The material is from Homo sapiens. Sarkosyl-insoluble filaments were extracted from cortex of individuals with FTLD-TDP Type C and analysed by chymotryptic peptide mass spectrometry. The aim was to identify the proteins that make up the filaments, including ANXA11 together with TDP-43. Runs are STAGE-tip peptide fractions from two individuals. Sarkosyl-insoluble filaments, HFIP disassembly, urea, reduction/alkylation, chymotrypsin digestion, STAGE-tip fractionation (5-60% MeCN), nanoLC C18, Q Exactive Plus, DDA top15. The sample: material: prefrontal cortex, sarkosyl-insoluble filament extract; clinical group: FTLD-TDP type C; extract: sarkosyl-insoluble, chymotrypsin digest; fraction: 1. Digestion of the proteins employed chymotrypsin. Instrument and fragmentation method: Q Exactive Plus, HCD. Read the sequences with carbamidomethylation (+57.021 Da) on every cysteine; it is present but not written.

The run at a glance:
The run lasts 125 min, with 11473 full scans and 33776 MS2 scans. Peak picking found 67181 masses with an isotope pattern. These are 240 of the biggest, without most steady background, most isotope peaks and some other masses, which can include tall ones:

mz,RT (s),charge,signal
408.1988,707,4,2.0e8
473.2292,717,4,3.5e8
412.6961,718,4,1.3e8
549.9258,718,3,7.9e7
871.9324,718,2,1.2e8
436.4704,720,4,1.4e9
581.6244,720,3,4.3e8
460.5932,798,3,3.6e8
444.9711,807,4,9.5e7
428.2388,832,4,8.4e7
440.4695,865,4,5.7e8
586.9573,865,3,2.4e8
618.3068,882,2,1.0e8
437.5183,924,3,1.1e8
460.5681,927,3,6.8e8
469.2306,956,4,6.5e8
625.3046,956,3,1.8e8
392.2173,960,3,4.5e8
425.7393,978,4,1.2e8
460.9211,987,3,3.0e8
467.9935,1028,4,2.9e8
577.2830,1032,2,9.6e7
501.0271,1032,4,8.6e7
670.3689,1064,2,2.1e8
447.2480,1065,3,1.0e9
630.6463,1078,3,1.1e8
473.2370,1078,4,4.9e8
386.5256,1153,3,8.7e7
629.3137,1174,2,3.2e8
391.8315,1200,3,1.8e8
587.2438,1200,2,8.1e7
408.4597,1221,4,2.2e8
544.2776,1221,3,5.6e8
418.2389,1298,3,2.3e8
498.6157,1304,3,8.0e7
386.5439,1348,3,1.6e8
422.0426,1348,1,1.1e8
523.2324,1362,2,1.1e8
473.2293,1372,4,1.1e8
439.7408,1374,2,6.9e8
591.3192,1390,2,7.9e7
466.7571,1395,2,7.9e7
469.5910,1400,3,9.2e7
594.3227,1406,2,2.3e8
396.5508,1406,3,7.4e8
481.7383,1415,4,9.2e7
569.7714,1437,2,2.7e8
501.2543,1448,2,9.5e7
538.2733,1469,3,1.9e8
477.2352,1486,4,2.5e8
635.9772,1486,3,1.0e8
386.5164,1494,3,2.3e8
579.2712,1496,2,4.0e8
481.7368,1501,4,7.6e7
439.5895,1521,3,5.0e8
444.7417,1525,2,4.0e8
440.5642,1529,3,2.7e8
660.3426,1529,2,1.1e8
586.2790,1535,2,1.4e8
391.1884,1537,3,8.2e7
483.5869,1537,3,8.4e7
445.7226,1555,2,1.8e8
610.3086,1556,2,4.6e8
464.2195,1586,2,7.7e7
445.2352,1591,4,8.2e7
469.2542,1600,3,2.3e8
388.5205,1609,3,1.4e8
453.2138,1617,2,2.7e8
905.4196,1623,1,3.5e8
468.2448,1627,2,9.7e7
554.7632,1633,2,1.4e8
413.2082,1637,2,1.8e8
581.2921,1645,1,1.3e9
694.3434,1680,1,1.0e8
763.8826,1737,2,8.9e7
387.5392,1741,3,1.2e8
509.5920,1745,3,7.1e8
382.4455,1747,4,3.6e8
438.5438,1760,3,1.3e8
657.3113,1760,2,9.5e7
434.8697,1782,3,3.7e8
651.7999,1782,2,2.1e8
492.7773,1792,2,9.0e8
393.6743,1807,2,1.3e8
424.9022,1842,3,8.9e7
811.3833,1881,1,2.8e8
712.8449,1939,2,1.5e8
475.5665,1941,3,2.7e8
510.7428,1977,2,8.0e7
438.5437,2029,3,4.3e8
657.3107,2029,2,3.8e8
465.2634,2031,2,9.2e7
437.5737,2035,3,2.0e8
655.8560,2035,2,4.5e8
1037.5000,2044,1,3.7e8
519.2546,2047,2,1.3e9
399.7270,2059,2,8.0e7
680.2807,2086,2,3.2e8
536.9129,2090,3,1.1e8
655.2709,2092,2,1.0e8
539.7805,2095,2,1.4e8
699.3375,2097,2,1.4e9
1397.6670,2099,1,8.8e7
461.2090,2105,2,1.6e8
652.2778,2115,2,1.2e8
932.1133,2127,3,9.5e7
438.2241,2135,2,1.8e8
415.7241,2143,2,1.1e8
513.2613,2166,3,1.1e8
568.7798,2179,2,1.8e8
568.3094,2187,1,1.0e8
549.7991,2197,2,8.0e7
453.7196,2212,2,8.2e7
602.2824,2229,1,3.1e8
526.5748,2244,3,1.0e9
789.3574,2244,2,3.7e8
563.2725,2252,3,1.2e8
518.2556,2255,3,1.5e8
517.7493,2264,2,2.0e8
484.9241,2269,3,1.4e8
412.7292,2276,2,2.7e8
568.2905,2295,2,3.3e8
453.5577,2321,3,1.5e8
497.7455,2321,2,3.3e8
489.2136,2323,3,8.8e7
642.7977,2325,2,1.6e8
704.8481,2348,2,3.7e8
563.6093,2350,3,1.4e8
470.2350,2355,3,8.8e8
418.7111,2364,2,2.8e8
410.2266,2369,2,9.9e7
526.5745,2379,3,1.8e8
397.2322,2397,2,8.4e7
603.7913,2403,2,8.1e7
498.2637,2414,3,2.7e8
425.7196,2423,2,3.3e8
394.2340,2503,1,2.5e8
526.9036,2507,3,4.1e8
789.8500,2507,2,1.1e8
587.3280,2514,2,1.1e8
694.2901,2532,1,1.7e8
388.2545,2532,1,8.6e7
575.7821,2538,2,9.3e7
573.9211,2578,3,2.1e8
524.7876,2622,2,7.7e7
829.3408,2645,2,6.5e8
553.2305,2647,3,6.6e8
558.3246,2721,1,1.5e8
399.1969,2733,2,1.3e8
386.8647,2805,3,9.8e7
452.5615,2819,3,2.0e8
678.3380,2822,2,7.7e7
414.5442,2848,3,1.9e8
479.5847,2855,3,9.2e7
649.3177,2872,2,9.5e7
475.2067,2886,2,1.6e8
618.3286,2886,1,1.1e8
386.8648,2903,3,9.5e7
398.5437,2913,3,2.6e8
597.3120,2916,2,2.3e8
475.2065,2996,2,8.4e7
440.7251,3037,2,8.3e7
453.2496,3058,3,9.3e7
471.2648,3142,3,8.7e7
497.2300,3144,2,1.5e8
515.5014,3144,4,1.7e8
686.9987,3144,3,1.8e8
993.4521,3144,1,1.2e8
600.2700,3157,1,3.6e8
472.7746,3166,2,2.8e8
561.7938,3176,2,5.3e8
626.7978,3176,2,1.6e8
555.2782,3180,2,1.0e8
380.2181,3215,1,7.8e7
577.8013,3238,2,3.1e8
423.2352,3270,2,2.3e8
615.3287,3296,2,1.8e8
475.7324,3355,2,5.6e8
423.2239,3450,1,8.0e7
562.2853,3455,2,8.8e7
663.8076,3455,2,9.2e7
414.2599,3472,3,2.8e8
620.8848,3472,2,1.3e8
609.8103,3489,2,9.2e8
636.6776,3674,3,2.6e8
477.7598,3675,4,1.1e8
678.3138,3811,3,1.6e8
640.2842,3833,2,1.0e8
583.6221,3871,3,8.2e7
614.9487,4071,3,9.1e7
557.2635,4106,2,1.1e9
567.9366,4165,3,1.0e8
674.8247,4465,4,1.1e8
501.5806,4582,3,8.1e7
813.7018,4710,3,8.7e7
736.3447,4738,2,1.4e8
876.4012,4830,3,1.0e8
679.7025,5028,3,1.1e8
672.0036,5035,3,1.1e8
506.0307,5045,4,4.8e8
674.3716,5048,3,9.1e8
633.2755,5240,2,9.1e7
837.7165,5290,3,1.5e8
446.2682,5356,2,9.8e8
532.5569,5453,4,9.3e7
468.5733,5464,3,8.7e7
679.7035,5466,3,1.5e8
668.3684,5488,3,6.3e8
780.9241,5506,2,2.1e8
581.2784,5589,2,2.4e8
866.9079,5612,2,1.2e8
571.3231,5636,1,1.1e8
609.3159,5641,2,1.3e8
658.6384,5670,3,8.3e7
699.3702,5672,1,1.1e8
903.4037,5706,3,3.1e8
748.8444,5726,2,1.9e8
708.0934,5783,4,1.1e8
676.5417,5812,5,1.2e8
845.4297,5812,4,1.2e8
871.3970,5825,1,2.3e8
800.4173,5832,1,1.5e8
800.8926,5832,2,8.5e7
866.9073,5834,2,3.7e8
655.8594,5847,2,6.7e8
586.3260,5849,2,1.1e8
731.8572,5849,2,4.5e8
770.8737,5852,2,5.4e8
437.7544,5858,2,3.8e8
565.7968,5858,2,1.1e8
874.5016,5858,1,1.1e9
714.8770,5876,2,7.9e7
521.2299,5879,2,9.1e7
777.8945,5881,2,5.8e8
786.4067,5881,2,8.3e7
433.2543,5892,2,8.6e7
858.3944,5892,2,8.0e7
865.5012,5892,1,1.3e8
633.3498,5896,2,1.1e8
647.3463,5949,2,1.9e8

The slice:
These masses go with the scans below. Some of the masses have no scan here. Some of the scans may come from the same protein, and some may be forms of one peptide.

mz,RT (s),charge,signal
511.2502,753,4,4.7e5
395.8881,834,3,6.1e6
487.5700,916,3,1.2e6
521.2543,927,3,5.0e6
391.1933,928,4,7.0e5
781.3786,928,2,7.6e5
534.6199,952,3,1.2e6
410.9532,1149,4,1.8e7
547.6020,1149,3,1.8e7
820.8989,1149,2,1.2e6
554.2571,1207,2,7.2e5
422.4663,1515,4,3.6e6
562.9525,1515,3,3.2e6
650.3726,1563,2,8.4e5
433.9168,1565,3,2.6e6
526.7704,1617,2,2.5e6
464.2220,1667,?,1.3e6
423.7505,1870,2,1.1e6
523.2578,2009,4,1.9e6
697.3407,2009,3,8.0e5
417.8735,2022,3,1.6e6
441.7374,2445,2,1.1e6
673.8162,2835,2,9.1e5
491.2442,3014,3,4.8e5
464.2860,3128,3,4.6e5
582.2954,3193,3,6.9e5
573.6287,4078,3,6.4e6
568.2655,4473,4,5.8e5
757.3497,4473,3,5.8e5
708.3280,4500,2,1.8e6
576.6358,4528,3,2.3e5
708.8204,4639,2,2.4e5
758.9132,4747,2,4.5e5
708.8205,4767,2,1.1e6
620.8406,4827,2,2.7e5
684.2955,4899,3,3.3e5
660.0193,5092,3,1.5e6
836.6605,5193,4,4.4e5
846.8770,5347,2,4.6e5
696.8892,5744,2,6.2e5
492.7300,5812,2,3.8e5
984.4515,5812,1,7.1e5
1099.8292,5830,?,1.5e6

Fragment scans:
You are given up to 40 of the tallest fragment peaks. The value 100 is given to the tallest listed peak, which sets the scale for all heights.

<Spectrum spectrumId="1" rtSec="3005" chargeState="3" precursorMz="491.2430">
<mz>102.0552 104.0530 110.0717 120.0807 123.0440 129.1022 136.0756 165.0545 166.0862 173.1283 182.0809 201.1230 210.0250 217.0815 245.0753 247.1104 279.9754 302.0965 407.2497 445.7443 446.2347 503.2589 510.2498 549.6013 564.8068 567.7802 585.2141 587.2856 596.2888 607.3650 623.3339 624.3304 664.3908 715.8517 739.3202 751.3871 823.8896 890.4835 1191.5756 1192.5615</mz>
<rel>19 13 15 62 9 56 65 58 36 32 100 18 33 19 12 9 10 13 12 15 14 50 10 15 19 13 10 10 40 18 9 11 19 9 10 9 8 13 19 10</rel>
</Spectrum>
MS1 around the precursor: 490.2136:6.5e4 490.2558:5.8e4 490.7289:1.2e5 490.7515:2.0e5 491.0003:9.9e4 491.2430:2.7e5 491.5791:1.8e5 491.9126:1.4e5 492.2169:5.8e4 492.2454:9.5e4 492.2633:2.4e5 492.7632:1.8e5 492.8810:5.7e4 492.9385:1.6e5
Rank 1: RLHSLGPEDEGVY - 99%
Ions assigned:
102.06,Imm-E
110.07,Imm-H
136.08,Imm-Y
173.13,int(SL-28)
182.08,y1
201.12,int(SL)
217.08,int(ED-28)
245.08,int(ED)
302.10,int(DEG)
407.25,b3
445.74,b8^2+
503.26,b9^2+
567.78,b10^2+
587.29,b11-18^2+
596.29,b11^2+
607.37,b5
664.39,b6
890.48,b8
1191.58,b11

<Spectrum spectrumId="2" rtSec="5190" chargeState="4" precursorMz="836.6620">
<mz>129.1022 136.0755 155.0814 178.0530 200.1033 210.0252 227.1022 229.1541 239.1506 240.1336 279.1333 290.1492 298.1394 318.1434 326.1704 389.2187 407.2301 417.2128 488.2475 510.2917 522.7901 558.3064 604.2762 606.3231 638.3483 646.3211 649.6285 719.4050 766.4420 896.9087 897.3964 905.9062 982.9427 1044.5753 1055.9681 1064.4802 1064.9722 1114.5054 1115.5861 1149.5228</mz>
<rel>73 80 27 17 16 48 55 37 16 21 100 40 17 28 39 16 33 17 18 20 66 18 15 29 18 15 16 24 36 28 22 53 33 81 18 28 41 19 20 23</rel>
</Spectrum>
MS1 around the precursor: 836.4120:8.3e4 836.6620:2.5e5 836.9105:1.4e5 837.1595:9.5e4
Rank 1: GLSKMEGKGDVMSTACGTPGYVAPEVLAQKPY at M+2 - 90%
Ions assigned:
136.08,Imm-Y
155.08,int(PG)
200.10,int(AQ)
227.10,int(PE)
240.13,b3-18
279.13,y2
298.14,int(APE)
318.14,int(PGY)
326.17,int(PEV)
389.22,y3-18
407.23,y3
417.21,int(PGYV)
488.25,int(PGYVA)
510.29,int(PEVLA)
522.79,y9^2+
558.31,y10^2+
604.28,b18^3+
606.32,y5
638.35,int(PEVLAQ)
646.32,b6
719.41,y6
896.91,b18-18^2+
897.40,b18-17^2+
905.91,b18^2+
982.94,b20^2+
1044.58,y9
1055.97,b21-17^2+
1064.48,b21^2+
1149.52,b23^2+

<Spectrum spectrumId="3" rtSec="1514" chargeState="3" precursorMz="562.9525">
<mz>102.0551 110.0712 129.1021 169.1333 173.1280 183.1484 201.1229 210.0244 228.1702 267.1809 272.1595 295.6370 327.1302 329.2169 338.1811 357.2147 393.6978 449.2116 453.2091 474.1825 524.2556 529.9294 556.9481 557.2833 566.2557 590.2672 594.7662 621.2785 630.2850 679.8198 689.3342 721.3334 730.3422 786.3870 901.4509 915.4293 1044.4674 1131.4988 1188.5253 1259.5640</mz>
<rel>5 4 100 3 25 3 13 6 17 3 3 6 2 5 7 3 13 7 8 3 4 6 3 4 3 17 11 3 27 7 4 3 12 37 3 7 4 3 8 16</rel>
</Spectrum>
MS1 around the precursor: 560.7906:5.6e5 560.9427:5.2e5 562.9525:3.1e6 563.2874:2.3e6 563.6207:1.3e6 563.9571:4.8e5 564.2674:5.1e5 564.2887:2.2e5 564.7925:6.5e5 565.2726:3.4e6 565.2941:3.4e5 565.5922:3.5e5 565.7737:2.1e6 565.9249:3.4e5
Rank 1: VKTVAGSEEPVHDRY - 99%
Ions assigned:
102.06,Imm-E
110.07,Imm-H
173.13,int(TV-28)
201.12,int(TV)
228.17,b2
272.16,int(TVA)
295.64,y4^2+
329.22,b3
338.18,y2
393.70,y6^2+
449.21,y7-18^2+
453.21,y3
529.93,y14^3+
556.95,prec-18^3+
557.28,prec-18^3+ isotope
566.26,y9^2+
590.27,y4
594.77,y10^2+
621.28,y11-18^2+
630.29,y11^2+
679.82,y12^2+
689.33,y5
721.33,y13-18^2+
730.34,y13^2+
786.39,y6
915.43,y7
1044.47,y8
1131.50,y9
1188.53,y10
1259.56,y11

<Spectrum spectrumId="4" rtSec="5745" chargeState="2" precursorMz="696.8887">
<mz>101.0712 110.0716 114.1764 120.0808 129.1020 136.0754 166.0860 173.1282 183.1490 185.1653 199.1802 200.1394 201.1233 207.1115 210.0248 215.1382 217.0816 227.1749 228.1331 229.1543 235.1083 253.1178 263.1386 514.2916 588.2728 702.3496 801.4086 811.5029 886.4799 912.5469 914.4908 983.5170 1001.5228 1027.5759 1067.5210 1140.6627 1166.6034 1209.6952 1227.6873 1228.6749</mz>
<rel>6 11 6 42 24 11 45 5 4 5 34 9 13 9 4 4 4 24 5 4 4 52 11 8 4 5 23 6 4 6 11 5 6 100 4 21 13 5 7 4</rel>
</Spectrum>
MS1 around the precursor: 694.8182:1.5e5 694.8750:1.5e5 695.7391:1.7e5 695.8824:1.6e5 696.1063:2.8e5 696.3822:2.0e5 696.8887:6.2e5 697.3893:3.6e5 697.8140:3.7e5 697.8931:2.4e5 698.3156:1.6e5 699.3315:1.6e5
Rank 1: ILVDRTLTDISF - 99%
Ions assigned:
120.08,Imm-F
166.09,y1
173.13,int(IS-28)
199.18,a2
201.12,int(IS)
215.14,int(TL)
217.08,int(TD)
227.17,b2
235.11,y2-18
253.12,y2
514.29,b9^2+
811.50,b7
912.55,b8
1027.58,b9
1140.66,b10
1166.60,y10
1227.69,b11

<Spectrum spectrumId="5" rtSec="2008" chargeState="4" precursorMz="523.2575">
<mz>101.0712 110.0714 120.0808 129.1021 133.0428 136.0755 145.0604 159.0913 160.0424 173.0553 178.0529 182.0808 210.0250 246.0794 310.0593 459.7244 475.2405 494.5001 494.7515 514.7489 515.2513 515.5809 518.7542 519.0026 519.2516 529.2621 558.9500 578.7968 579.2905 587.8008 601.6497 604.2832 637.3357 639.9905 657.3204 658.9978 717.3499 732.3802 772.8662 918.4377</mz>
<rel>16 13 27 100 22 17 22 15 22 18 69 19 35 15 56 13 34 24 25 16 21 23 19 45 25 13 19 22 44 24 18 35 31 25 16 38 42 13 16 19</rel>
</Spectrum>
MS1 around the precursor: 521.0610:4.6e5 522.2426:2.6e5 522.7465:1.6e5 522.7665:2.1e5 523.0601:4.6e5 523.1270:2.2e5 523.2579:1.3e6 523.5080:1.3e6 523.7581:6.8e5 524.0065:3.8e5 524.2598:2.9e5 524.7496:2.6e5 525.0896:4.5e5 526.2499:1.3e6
Rank 1: DGDKLQCVQKGEKEGRGW - 99%
Ions assigned:
101.07,Imm-Q
133.04,Imm-C(cam)
145.06,a2
159.09,Imm-W
173.06,b2
459.72,y8^2+
475.24,y4
494.50,y17^4+
494.75,y17^4+ isotope
518.75,prec-18^4+
519.00,prec-17^4+
519.25,prec-17^4+ isotope
529.26,b5
558.95,y14^3+
578.80,y10-18^2+
579.29,y10-17^2+
587.80,y10^2+
601.65,y15^3+
604.28,y5
637.34,y11^2+
639.99,y16^3+
657.32,b6
659.00,y17^3+
717.35,y12^2+
732.38,y6
772.87,y13-17^2+
918.44,y8

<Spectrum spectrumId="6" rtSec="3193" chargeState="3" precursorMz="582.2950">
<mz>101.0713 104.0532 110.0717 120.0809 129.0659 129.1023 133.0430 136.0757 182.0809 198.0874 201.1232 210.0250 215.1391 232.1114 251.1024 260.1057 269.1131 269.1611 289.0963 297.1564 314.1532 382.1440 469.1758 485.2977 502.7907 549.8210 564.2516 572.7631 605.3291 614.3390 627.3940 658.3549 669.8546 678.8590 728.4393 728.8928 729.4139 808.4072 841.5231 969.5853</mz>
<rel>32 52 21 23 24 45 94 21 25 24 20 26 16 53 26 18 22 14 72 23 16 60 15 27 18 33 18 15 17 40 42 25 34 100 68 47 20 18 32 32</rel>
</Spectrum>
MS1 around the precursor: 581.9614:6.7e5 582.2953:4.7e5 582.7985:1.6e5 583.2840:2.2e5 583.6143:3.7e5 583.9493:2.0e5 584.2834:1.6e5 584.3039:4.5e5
Rank 1: GACVEEEGALTGGPKRL at M+1 - 99%
Ions assigned:
101.07,a2
129.07,b2
133.04,Imm-C(cam)
215.14,int(LT)
232.11,int(CV-28)
260.11,int(CV)
289.10,b3
485.30,y10^2+
549.82,y11^2+
605.33,y12-18^2+
614.34,y12^2+
627.39,y6
669.85,y13-18^2+
678.86,y13^2+
728.44,y7
808.41,y15^2+
841.52,y8
969.59,y10

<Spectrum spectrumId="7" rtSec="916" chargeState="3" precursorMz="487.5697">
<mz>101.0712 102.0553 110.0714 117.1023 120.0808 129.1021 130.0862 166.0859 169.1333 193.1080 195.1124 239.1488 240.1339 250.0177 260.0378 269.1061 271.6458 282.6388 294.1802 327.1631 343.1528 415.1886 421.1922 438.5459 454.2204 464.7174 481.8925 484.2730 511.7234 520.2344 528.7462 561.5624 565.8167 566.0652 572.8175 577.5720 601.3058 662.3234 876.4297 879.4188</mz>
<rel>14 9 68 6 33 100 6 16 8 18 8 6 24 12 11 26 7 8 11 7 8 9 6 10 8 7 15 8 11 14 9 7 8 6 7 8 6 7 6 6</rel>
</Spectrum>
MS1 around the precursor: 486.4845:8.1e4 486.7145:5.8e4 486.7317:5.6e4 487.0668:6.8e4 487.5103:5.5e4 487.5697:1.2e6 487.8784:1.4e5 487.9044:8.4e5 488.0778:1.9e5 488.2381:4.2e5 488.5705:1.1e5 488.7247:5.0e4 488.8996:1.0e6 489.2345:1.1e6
Rank 1: HMGKQAEEQQKF - 99%
Ions assigned:
101.07,Imm-Q
102.06,Imm-E
110.07,Imm-H
120.08,Imm-F
166.09,y1
269.11,b2
282.64,b5-18^2+
294.18,y2
327.16,b6^2+
454.22,b4
481.89,prec-17^3+
511.72,b9-17^2+
520.23,b9^2+
662.32,y11^2+
879.42,y7

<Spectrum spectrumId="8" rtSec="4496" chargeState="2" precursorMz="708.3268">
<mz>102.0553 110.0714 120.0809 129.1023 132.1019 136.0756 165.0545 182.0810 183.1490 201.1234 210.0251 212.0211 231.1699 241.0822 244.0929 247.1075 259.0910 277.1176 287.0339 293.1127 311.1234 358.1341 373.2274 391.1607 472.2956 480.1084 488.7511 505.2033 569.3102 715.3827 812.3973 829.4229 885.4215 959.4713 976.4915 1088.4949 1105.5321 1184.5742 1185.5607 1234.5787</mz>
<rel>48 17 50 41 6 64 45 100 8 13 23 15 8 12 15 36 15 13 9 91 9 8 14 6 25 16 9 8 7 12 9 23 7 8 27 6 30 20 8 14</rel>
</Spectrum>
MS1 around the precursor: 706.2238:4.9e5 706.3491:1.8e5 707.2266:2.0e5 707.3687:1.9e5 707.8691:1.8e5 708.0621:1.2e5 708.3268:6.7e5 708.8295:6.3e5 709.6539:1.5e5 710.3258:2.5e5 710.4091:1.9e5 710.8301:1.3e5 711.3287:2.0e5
Rank 1: KMLVNENFEEY - 99%
Ions assigned:
102.06,Imm-E
120.08,Imm-F
136.08,Imm-Y
182.08,y1
241.08,int(EE-18)
244.09,int(NE)
259.09,int(EE)
277.12,int(FE)
293.11,y2-18
311.12,y2
358.13,int(NEN)
373.23,b3
391.16,int(ENF)
472.30,b4
488.75,b8^2+
505.20,int(NENF)
569.31,b5-17
715.38,b6
812.40,b7-17
829.42,b7
959.47,b8-17
976.49,b8
1105.53,b9
1234.58,b10

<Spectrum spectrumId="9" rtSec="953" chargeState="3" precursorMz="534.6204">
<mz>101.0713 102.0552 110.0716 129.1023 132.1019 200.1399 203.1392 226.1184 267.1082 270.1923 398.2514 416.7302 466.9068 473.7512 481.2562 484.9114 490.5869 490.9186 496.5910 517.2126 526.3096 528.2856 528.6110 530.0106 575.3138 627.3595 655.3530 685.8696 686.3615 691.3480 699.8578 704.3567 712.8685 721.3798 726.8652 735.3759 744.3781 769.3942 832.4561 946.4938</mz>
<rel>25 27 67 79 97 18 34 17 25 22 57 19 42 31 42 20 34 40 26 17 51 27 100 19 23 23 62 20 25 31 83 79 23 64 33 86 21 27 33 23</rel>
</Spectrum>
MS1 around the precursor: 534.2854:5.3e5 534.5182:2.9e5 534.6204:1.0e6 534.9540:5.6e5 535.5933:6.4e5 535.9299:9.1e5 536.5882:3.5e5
Rank 1: RLQQENKERSEAL at M+1 - 99%
Ions assigned:
101.07,Imm-Q
102.06,Imm-E
132.10,y1
203.14,y2
270.19,b2
398.25,b3
416.73,y7^2+
473.75,y8^2+
526.31,b4
528.29,prec-18^3+
528.61,prec-17^3+
575.31,y5
627.36,a5
655.35,b5
691.35,b11-17^2+
699.86,b11^2+
704.36,y6
726.87,b12-17^2+
735.38,b12^2+
769.39,b6
832.46,y7
946.49,y8

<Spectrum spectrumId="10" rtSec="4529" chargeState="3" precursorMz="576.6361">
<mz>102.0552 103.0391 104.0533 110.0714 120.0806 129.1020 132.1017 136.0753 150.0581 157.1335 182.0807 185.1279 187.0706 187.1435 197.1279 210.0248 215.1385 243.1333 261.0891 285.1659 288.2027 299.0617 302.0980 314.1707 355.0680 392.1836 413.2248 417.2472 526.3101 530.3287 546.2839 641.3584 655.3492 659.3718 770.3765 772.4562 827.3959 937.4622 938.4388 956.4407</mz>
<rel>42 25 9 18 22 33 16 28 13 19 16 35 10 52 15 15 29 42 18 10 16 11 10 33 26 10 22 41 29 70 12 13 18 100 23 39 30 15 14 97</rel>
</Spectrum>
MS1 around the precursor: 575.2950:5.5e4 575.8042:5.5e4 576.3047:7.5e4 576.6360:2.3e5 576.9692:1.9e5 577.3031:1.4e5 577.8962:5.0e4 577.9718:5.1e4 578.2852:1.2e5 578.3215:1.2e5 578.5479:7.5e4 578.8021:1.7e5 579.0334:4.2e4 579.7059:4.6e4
Rank 1: RQQIEDGEIEIERL - 99%
Ions assigned:
102.06,Imm-E
132.10,y1
187.07,int(GE)
215.14,int(IE-28)
243.13,int(IE)
285.17,b2
288.20,y2
302.10,int(EDG)
413.22,b3
417.25,y3
526.31,b4
530.33,y4
641.36,y5-18
655.35,b5
659.37,y5
770.38,b6
772.46,y6
827.40,b7
938.44,b8-18
956.44,b8

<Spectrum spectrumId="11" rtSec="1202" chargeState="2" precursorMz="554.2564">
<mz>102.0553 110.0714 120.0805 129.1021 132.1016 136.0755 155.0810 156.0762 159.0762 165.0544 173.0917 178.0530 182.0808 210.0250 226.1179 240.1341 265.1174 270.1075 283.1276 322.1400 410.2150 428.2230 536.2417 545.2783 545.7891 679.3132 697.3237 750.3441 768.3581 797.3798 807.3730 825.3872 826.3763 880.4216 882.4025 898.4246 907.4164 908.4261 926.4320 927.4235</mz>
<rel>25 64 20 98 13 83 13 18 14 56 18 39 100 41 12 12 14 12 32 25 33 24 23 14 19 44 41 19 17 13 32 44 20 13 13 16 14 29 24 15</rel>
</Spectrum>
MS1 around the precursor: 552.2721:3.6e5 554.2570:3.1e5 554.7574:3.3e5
Rank 1: EAARPGDAGTY - 99%
Ions assigned:
102.06,a1
136.08,Imm-Y
155.08,int(PG)
159.08,int(GT)
173.09,a2
182.08,y1
265.12,y2-18
270.11,int(PGD)
283.13,y2
322.14,y3-18
410.22,b4-18
428.22,b4
679.31,b7-18
697.32,b7
750.34,b8-18
768.36,b8
807.37,b9-18
825.39,b9
907.42,y9
908.43,b10-18
926.43,b10

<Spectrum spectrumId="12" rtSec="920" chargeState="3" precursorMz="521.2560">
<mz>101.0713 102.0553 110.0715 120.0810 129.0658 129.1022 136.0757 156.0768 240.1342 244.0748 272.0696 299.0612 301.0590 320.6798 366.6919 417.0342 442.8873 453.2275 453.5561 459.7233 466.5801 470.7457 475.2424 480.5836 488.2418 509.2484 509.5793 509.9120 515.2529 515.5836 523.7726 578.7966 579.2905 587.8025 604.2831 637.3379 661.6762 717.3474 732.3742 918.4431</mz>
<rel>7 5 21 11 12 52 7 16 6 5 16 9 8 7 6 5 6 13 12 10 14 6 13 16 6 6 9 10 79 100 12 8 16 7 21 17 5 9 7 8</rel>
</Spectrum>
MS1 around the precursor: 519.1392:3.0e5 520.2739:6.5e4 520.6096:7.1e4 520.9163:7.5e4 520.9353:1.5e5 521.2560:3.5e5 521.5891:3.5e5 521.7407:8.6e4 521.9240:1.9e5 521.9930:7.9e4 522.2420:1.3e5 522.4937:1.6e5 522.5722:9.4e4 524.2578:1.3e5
Relative to scan 5, the neutral mass is about 528.25 Da lighter. Recurring here: that scan's y4, y5, y6, y8, y8^2+, y10^2+, y11^2+ and y12^2+.
Rank 1: QCVQKGEKEGRGW - 99%
Ions assigned:
101.07,a1
102.06,Imm-E
272.07,b2-17
366.69,y6^2+
459.72,y8^2+
470.75,b8-18^2+
475.24,y4
515.25,prec-18^3+
515.58,prec-17^3+
523.77,y9^2+
578.80,y10-18^2+
579.29,y10-17^2+
587.80,y10^2+
604.28,y5
637.34,y11^2+
717.35,y12^2+
732.37,y6
918.44,y8

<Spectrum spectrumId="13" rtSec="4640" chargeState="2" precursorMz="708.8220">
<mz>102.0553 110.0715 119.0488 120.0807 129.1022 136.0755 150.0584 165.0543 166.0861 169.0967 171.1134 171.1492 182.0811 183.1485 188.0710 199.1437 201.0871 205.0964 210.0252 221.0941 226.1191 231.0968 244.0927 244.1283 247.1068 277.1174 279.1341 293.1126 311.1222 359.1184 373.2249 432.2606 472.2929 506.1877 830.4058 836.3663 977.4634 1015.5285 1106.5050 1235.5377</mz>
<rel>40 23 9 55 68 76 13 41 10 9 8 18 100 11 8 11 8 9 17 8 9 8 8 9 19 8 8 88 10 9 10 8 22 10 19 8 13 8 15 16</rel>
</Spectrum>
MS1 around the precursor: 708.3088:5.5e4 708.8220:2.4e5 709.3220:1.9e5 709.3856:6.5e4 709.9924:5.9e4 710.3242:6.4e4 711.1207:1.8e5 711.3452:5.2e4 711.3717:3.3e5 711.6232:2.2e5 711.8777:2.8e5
Compared with scan 8, the neutral mass is about 0.99 Da heavier. Shared peaks include that scan's b3, b4, y1 and y2. Shifted by that mass: scan 8's b7 to 830.41, b8 to 977.46, b9 to 1106.51.
Rank 1: KMLVNEN[+0.9840]FEEY - 60% or KMLVN[+0.9840]ENFEEY - 35%
Localization is not certain.
Ions assigned for the leading candidate:
102.06,Imm-E
120.08,Imm-F
136.08,Imm-Y
182.08,y1
244.09,int(NE)
277.12,int(FE)
293.11,y2-18
311.12,y2
359.12,int(NEN[+0.9840])
373.22,b3
472.29,b4
506.19,int(NEN[+0.9840]F)
830.41,b7
977.46,b8
1106.51,b9
1235.54,b10

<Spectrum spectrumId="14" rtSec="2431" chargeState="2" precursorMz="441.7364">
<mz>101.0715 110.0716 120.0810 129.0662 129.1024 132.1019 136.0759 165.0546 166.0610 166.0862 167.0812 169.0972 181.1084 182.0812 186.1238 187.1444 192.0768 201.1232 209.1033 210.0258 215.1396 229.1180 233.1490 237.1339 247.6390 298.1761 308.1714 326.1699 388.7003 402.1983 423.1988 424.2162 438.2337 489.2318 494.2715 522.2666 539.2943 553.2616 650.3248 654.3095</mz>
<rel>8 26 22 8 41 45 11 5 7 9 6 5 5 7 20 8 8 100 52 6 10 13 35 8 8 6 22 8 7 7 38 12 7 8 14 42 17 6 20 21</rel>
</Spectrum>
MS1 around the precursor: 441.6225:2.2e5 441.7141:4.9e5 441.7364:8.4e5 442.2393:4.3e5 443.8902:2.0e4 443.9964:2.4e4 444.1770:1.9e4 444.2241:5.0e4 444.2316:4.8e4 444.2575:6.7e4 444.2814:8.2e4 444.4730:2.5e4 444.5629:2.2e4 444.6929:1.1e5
Rank 1: AHVDVQTL - 99%
Ions assigned:
101.07,Imm-Q
110.07,Imm-H
132.10,y1
181.11,a2
209.10,b2
215.14,y2-18
233.15,y2
237.13,int(HV)
308.17,b3
423.20,b4
494.27,a5
522.27,b5
650.32,b6

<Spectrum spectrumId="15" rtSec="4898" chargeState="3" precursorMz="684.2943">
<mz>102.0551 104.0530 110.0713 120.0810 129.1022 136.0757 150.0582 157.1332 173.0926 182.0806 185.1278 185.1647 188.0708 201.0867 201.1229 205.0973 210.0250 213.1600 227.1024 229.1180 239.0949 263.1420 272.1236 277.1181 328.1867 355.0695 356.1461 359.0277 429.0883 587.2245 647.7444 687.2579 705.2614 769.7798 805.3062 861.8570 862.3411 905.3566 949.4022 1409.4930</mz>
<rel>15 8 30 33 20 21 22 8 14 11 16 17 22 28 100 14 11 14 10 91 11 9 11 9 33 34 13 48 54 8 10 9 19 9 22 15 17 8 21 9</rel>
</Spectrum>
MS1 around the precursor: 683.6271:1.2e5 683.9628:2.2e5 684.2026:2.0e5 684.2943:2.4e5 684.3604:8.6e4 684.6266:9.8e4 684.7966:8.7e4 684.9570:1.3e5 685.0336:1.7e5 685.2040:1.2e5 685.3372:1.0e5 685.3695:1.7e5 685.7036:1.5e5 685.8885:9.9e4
Rank 1: unassigned

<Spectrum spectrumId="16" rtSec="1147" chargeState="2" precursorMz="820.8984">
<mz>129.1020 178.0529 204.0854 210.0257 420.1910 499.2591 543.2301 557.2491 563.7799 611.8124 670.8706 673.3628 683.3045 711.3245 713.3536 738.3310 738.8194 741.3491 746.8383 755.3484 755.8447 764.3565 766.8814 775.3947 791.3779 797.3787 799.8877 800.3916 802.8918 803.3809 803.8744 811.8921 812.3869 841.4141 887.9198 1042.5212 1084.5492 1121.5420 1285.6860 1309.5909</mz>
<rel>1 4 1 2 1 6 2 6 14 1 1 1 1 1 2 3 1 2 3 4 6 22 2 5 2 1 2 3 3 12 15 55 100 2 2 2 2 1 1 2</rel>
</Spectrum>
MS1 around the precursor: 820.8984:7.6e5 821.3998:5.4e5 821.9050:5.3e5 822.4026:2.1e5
Rank 1: QSVAEERAGRHCGAL - 99%
Ions assigned:
420.19,y4
499.26,y9^2+
557.25,y5
563.78,y10^2+
711.32,b13-17^2+
713.35,y6
746.84,b14-17^2+
755.35,b14^2+
755.84,b14^2+ isotope
800.39,b7
811.89,prec-18^2+
812.39,prec-17^2+
841.41,y8
1084.55,b10

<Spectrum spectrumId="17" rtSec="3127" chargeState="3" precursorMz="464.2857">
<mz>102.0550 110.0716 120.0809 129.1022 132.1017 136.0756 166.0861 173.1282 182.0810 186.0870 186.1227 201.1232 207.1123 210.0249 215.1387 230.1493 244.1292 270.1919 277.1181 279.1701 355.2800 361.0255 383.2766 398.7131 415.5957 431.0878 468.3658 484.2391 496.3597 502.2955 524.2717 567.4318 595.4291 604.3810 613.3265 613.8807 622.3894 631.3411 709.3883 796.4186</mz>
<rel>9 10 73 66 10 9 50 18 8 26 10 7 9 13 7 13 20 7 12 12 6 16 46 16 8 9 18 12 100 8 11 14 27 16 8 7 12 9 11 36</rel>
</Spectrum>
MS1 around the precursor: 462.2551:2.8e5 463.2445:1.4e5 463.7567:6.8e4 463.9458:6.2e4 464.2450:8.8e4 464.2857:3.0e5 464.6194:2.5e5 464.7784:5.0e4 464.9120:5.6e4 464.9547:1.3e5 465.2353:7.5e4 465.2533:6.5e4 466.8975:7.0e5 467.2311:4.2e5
Rank 1: RLILVSGKTKEF - 99%
Ions assigned:
102.06,Imm-E
120.08,Imm-F
166.09,y1
186.12,int(GK)
230.15,int(KT)
244.13,int(VSG)
270.19,b2
277.12,y2-18
355.28,a3
383.28,b3
398.71,y7^2+
468.37,a4
496.36,b4
524.27,y4
567.43,a5
595.43,b5
604.38,b11-18^2+
709.39,y6
796.42,y7

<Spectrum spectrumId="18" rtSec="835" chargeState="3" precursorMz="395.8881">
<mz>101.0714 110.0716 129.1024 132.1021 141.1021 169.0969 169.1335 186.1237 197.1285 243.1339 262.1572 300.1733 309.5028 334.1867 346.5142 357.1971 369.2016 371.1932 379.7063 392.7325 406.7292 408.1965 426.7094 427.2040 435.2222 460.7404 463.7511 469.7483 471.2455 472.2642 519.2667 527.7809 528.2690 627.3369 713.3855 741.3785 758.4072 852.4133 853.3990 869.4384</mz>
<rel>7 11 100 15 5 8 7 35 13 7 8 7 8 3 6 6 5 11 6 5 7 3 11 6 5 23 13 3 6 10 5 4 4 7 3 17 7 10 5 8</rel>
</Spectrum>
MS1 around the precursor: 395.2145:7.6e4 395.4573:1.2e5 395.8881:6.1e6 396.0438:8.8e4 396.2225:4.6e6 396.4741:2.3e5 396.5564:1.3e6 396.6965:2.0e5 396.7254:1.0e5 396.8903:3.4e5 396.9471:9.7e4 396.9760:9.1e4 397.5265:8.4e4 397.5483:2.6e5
Rank 1: GKPVHHGVNQL - 98%
Ions assigned:
101.07,Imm-Q
110.07,Imm-H
132.10,y1
169.10,b2-17
186.12,b2
243.13,y2-17
334.19,int(PVH)
357.20,b7^2+
406.73,b8^2+
408.20,int(HGVN)
463.75,b9^2+
471.25,int(PVHH)
519.27,b10-17^2+
527.78,b10^2+
528.27,int(PVHHG)
627.34,int(PVHHGV)
713.39,b7

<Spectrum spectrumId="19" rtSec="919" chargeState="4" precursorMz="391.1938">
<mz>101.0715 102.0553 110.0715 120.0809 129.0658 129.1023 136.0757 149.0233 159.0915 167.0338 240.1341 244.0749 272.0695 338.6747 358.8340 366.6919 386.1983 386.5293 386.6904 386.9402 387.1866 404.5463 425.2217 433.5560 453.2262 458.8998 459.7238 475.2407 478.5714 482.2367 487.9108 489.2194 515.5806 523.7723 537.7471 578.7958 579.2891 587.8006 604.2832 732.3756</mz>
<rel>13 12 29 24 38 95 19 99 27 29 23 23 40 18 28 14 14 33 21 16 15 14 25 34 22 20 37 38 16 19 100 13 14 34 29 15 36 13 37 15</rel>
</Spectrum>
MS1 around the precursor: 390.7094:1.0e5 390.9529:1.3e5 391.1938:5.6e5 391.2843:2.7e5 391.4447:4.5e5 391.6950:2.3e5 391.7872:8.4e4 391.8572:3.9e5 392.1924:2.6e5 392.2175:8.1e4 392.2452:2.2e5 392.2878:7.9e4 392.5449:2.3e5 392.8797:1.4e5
Same neutral mass as scan 12, at another charge and at about the same time. The peaks in common include scan 12's y4, y5, y6, y6^2+, y8^2+, y9^2+ and y10^2+.
Rank 1: QCVQKGEKEGRGW - 99%
Ions assigned:
101.07,a1
102.06,Imm-E
159.09,Imm-W
272.07,b2-17
366.69,y6^2+
386.69,prec-18^4+
386.94,prec-17^4+
387.19,int(EKE)
425.22,y11^3+
453.23,b12^3+
459.72,y8^2+
475.24,y4
478.57,y12^3+
523.77,y9^2+
578.80,y10-18^2+
579.29,y10-17^2+
587.80,y10^2+
604.28,y5
732.38,y6

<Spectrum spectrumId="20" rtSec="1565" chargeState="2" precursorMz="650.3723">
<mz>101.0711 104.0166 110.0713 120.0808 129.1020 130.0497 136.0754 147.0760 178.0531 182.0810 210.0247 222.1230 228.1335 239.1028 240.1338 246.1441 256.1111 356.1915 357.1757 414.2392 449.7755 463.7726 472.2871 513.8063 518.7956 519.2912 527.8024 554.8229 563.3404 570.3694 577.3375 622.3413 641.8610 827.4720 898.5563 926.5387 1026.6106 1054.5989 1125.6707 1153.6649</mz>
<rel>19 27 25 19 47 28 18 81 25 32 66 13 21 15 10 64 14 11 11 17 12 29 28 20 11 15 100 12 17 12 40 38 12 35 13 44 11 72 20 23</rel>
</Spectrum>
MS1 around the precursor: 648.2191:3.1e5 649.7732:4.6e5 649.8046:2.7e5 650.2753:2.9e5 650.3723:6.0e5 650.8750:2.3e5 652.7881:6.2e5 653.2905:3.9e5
Rank 1: KSRVVAGEVQVQ - 90%
Ions assigned:
101.07,Imm-Q
130.05,y1-17
147.08,y1
228.13,y2-18
246.14,y2
356.19,y3-18
357.18,y3-17
414.24,b8^2+
463.77,b9^2+
518.80,b10-18^2+
519.29,b10-17^2+
527.80,b10^2+
570.37,b5
577.34,b11^2+
641.86,prec-17^2+
827.47,b8
926.54,b9
1054.60,b10
1125.67,a11
1153.66,b11

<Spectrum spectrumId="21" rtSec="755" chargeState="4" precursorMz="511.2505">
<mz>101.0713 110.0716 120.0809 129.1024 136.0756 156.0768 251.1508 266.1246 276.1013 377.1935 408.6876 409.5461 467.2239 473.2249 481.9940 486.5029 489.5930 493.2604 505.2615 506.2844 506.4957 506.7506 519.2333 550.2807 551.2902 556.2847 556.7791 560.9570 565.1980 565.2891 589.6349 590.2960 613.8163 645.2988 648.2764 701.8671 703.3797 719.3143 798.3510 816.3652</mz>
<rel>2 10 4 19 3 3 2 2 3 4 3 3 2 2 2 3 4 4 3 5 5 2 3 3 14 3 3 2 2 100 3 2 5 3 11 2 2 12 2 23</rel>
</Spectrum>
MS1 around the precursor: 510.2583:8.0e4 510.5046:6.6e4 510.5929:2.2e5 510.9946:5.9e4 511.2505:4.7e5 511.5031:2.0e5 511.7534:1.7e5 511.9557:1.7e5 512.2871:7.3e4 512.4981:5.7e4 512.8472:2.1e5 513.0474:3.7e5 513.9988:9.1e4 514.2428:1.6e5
Rank 1: GKTSRRPSDSGPPAERSPC - 90%
Ions assigned:
276.10,y2
377.19,b11^3+
408.69,y7^2+
409.55,b12^3+
493.26,b9^2+
506.75,prec-18^4+
519.23,y4
551.29,int(PPAER)
556.28,b11-18^2+
556.78,b11-17^2+
565.29,b11^2+
589.63,b17^3+
613.82,b12^2+
648.28,y5
719.31,y6
798.35,y7-18
816.37,y7

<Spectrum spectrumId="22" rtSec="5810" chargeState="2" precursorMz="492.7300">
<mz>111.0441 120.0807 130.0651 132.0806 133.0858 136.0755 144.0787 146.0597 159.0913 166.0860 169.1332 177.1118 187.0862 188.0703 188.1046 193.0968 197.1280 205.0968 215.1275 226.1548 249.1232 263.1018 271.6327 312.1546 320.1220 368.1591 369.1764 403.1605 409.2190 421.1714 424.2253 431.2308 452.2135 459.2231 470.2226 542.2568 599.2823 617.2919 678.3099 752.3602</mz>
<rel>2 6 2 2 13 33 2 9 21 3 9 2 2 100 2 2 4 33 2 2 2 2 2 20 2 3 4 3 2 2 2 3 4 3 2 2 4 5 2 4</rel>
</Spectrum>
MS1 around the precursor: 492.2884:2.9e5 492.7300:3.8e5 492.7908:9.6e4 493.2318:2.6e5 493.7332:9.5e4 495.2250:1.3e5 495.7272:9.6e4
Rank 1: PVDFTGYW - 90%
Ions assigned:
120.08,Imm-F
136.08,Imm-Y
159.09,Imm-W
169.13,a2
187.09,y1-18
197.13,b2
205.10,y1
249.12,int(FT)
263.10,int(DF)
312.15,b3
368.16,y2
421.17,int(DFTG)
431.23,a4
459.22,b4
542.26,b5-18
599.28,b6-18
617.29,b6

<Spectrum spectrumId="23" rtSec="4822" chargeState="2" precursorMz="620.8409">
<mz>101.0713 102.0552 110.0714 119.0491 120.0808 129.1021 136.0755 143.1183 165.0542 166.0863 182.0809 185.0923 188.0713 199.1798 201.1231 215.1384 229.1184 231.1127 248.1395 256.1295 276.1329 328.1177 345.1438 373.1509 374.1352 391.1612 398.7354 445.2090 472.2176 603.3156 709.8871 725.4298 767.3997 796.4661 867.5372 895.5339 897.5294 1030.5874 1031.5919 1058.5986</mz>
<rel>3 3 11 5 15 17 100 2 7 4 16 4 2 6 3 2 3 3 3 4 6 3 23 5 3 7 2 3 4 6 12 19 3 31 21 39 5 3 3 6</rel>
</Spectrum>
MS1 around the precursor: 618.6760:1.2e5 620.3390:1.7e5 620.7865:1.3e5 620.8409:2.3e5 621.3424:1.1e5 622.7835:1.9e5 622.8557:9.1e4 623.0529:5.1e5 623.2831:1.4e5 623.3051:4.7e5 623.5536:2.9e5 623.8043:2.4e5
Rank 1: IRQVLDAVYY at M+1 - 90%
Ions assigned:
101.07,Imm-Q
136.08,Imm-Y
182.08,y1
201.12,int(LD-28)
229.12,int(LD)
345.14,y2
398.74,b7^2+
725.43,b6
796.47,b7
867.54,a8
895.53,b8
1058.60,b9

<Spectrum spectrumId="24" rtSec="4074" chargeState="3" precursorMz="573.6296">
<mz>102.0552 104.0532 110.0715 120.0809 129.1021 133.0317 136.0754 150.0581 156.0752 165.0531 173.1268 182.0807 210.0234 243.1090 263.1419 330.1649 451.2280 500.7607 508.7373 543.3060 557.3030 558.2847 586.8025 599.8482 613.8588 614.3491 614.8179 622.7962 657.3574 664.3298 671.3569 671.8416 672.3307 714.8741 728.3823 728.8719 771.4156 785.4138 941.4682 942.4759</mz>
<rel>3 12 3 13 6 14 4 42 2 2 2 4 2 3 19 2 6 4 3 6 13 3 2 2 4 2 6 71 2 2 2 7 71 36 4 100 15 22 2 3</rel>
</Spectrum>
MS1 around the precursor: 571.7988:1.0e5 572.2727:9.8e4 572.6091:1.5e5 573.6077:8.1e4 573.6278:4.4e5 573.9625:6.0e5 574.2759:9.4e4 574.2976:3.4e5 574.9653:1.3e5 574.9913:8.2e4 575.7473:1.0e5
Rank 1: IDDVRTERGSDVIIM - 90%
Ions assigned:
102.06,Imm-E
104.05,Imm-M
150.06,y1
263.14,y2
622.80,b11^2+
672.33,b12^2+
728.87,b13^2+
785.41,b14^2+

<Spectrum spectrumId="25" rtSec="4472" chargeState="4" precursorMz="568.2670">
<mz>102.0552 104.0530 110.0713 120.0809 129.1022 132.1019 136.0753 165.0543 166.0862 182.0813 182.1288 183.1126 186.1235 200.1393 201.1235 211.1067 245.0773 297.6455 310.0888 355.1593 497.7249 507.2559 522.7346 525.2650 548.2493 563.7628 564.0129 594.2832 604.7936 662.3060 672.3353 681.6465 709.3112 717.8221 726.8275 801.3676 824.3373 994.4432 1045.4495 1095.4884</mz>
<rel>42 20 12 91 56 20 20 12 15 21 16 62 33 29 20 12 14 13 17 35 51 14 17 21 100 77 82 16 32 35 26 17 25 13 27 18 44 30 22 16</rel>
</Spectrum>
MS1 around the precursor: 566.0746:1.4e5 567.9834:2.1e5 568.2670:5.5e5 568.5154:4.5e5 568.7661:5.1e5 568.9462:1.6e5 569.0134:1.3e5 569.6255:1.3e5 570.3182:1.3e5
Rank 1: QVGKEFEEDLTGIDDRKCM - 99%
Ions assigned:
102.06,Imm-E
104.05,Imm-M
120.08,Imm-F
186.12,int(GK)
200.14,a2
211.11,b2-17
245.08,int(ED)
297.65,y4^2+
310.09,y2
355.16,y5^2+
497.72,y8^2+
522.73,b9-18^2+
525.27,b5-17
548.25,y9^2+
563.76,prec-18^4+
564.01,prec-17^4+
594.28,y4
604.79,y10^2+
662.31,y11^2+
672.34,b6-17
681.65,y17^3+
709.31,y5
717.82,y12-18^2+
726.83,y12^2+
824.34,y6
994.44,y8
1045.45,b9-17
1095.49,y9

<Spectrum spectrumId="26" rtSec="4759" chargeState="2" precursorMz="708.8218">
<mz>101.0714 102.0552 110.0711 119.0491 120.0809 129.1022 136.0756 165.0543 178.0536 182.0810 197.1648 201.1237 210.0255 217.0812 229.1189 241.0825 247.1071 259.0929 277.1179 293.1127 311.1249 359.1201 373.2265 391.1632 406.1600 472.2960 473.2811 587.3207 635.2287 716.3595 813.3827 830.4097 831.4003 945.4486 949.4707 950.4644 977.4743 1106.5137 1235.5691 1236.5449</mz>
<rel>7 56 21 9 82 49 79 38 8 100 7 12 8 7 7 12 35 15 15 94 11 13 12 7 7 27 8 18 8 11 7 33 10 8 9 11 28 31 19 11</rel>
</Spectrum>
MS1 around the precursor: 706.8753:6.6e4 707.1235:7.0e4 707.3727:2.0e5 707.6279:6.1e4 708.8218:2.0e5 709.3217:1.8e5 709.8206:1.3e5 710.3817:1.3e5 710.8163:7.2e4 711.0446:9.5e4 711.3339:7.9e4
Compared with scan 8, this peptide measures about 0.99 Da heavier. Shared peaks include scan 8's b3, b4, y1 and y2. Shifted by that mass: scan 8's b6 to 716.36, b7 to 830.41, b8 to 977.47, b9 to 1106.51, b10 to 1235.57.
Rank 1: KMLVN[+0.9840]ENFEEY - 98%
Ions assigned:
102.06,Imm-E
120.08,Imm-F
136.08,Imm-Y
182.08,y1
241.08,int(EE-18)
259.09,int(EE)
277.12,int(FE)
293.11,y2-18
311.12,y2
359.12,int(N[+0.9840]EN)
373.23,b3
391.16,int(ENF)
406.16,int(FEE)
472.30,b4
587.32,b5
716.36,b6
813.38,b7-17
830.41,b7
977.47,b8
1106.51,b9
1235.57,b10

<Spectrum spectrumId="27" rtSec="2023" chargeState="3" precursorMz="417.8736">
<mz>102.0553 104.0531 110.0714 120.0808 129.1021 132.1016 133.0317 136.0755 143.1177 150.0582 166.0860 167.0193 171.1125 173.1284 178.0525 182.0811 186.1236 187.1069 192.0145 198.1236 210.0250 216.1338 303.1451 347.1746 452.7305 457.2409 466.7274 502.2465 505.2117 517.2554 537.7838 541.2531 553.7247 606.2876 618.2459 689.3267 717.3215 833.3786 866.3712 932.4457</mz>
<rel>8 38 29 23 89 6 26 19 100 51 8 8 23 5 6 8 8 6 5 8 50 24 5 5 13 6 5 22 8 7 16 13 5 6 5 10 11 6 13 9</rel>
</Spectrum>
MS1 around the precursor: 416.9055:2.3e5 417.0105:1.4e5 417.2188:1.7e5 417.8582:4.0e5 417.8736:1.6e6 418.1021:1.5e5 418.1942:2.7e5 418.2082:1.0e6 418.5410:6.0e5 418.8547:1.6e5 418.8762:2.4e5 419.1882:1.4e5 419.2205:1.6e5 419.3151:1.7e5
Rank 1: GLSKMEGKGDVM - 90%
Ions assigned:
102.06,Imm-E
104.05,Imm-M
143.12,a2
150.06,y1
171.11,b2
347.17,int(SKM)
502.25,b10^2+
541.25,y10^2+
606.29,y6
717.32,y7-18
866.37,y8

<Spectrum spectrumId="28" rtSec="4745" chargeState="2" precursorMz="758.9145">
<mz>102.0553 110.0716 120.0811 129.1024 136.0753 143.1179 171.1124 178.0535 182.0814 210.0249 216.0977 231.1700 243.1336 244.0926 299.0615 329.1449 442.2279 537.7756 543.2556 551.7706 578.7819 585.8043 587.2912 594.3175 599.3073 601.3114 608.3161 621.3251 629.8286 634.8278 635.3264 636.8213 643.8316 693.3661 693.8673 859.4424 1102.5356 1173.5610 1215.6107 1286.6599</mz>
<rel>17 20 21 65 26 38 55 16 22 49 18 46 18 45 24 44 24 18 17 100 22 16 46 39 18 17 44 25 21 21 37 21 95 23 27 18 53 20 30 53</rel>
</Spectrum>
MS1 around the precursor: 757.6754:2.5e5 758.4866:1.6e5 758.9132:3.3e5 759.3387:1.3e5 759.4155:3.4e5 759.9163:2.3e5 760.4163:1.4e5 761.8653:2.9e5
Rank 1: KGKESSIENEIAVL - 90%
Ions assigned:
102.06,Imm-E
143.12,int(AV-28)
171.11,int(AV)
216.10,int(EN-28)
231.17,y2
243.13,int(IE)
244.09,int(EN)
543.26,b10-17^2+
551.77,b10^2+
599.31,b6-18
608.32,b11^2+
634.83,b12-18^2+
643.83,b12^2+
693.37,b13^2+
693.87,b13^2+ isotope
859.44,b8
1102.54,b10
1215.61,b11
1286.66,b12

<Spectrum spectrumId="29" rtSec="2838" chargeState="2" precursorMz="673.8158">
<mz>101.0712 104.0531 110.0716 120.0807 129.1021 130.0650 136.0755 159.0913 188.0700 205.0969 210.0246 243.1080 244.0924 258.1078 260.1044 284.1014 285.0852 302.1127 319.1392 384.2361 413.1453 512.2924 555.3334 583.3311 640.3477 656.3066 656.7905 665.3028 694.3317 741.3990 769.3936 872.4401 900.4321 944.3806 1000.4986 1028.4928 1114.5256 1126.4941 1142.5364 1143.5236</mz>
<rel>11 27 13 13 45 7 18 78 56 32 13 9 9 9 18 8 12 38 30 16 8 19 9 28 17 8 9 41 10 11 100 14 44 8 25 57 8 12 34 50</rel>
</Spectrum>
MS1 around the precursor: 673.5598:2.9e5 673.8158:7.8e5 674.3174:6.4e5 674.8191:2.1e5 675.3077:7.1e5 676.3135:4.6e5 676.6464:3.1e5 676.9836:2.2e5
Rank 1: RVQQAGEMQNW - 99%
Ions assigned:
101.07,Imm-Q
104.05,Imm-M
159.09,Imm-W
205.10,y1
243.11,int(QN)
258.11,int(AGE)
260.10,int(MQ)
302.11,y2-17
319.14,y2
384.24,b3
512.29,b4
555.33,a5
583.33,b5
640.35,b6
665.30,prec-17^2+
741.40,a7
769.39,b7
872.44,a8
900.43,b8
1000.50,a9
1028.49,b9
1142.54,b10

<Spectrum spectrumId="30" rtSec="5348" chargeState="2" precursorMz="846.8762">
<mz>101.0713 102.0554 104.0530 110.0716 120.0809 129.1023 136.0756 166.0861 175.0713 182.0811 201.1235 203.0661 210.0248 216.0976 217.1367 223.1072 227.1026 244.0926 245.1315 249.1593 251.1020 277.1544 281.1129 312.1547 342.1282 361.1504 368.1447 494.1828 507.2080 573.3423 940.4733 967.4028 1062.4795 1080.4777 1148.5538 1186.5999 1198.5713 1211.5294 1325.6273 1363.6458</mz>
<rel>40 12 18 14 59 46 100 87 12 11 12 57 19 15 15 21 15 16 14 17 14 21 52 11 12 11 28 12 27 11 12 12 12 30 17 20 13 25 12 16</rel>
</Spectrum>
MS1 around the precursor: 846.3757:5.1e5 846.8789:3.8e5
Rank 1: YSQDEESKIMISDF at M+1 - 99%
Ions assigned:
101.07,Imm-Q
102.06,Imm-E
104.05,Imm-M
120.08,Imm-F
136.08,Imm-Y
166.09,y1
175.07,int(SD-28)
201.12,int(IS)
203.07,int(SD)
216.10,int(SQ)
217.14,int(IM-28)
223.11,a2
244.09,int(QD)
245.13,int(IM)
251.10,b2
281.11,y2
361.15,b3-18
368.14,y3
494.18,b4
940.47,y8
967.40,b8
1062.48,b9-18
1080.48,b9
1198.57,y10
1211.53,b10

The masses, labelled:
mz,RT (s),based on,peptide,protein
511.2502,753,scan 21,GKTSRRPSDSGPPAERSPC,RTKN
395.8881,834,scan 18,GKPVHHGVNQL,RPL15
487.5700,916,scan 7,HMGKQAEEQQKF,PTPN23
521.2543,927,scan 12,QCVQKGEKEGRGW,RBP1
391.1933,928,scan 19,QCVQKGEKEGRGW,RBP1
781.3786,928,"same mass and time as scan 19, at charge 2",QCVQKGEKEGRGW,RBP1
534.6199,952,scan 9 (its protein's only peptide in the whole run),RLQQENKERSEAL at M+1,MAP4K4 (rests on one peptide)
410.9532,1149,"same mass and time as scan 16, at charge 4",QSVAEERAGRHCGAL,RPL15
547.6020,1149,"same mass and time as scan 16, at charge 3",QSVAEERAGRHCGAL,RPL15
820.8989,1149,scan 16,QSVAEERAGRHCGAL,RPL15
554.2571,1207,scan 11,EAARPGDAGTY,IGSF8
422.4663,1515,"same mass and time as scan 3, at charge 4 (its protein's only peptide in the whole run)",VKTVAGSEEPVHDRY,OPALIN (rests on one peptide)
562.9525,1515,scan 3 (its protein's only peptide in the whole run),VKTVAGSEEPVHDRY,OPALIN (rests on one peptide)
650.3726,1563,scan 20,KSRVVAGEVQVQ,IGSF8
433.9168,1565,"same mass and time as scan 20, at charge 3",KSRVVAGEVQVQ,IGSF8
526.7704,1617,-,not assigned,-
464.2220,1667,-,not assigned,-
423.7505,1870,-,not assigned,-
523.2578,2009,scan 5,DGDKLQCVQKGEKEGRGW,RBP1
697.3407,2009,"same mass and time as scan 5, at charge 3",DGDKLQCVQKGEKEGRGW,RBP1
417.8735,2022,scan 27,GLSKMEGKGDVM,CAMK1D
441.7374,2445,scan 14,AHVDVQTL,IGSF8
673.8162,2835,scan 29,RVQQAGEMQNW,RTKN
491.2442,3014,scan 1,RLHSLGPEDEGVY,IGSF8
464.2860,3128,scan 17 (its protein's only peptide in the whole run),RLILVSGKTKEF,UBL3 (rests on one peptide)
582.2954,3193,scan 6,GACVEEEGALTGGPKRL at M+1,RTKN
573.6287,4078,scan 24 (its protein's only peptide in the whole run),IDDVRTERGSDVIIM,RAB6B (or a close relative) (rests on one peptide)
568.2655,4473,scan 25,QVGKEFEEDLTGIDDRKCM,RBP1
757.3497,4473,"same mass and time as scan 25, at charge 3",QVGKEFEEDLTGIDDRKCM,RBP1
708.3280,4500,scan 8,KMLVNENFEEY,RBP1
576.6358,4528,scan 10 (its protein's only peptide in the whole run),RQQIEDGEIEIERL,RASGRF1 (rests on one peptide)
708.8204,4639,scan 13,KMLVNEN[+0.9840]FEEY (site uncertain),RBP1
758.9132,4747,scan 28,KGKESSIENEIAVL,CAMK1D
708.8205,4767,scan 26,KMLVN[+0.9840]ENFEEY,RBP1
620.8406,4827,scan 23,IRQVLDAVYY at M+1,CAMK1D
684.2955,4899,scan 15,not assigned,-
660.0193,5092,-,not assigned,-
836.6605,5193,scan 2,GLSKMEGKGDVMSTACGTPGYVAPEVLAQKPY at M+2,CAMK1D
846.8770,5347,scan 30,YSQDEESKIMISDF at M+1,CAMK1D
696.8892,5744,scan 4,ILVDRTLTDISF,RTKN
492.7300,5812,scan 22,PVDFTGYW,RBP1
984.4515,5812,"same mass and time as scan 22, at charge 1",PVDFTGYW,RBP1
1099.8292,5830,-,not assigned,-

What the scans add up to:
- Scans 1, 11, 14 and 20: 4 peptides of Immunoglobulin superfamily member 8 (IGSF8, Q969P0). These scans cover residues 92-103, 294-301, 394-404 and 530-542 of its 613 residues.
- Scans 2, 23, 27, 28 and 30: 5 peptides of Calcium/calmodulin-dependent protein kinase type 1D (CAMK1D, Q8IU85). These scans cover residues 60-73, 125-134 and 153-198 of its 385 residues.
- Scans 4, 6, 21 and 29: 4 peptides of Rhotekin (RTKN, Q9BST9). These scans cover residues 99-117, 165-176, 197-213 and 317-327 of its 563 residues.
- Scans 5, 8, 12, 13, 19, 22, 25 and 26: 5 peptides of Retinol-binding protein 1 (RBP1, P09455). These scans cover residues 2-20, 66-84 and 90-107 of its 135 residues.
- Scans 16 and 18: 2 peptides of Large ribosomal subunit protein eL15 (RPL15, P61313). These scans cover residues 82-92 and 99-113 of its 204 residues.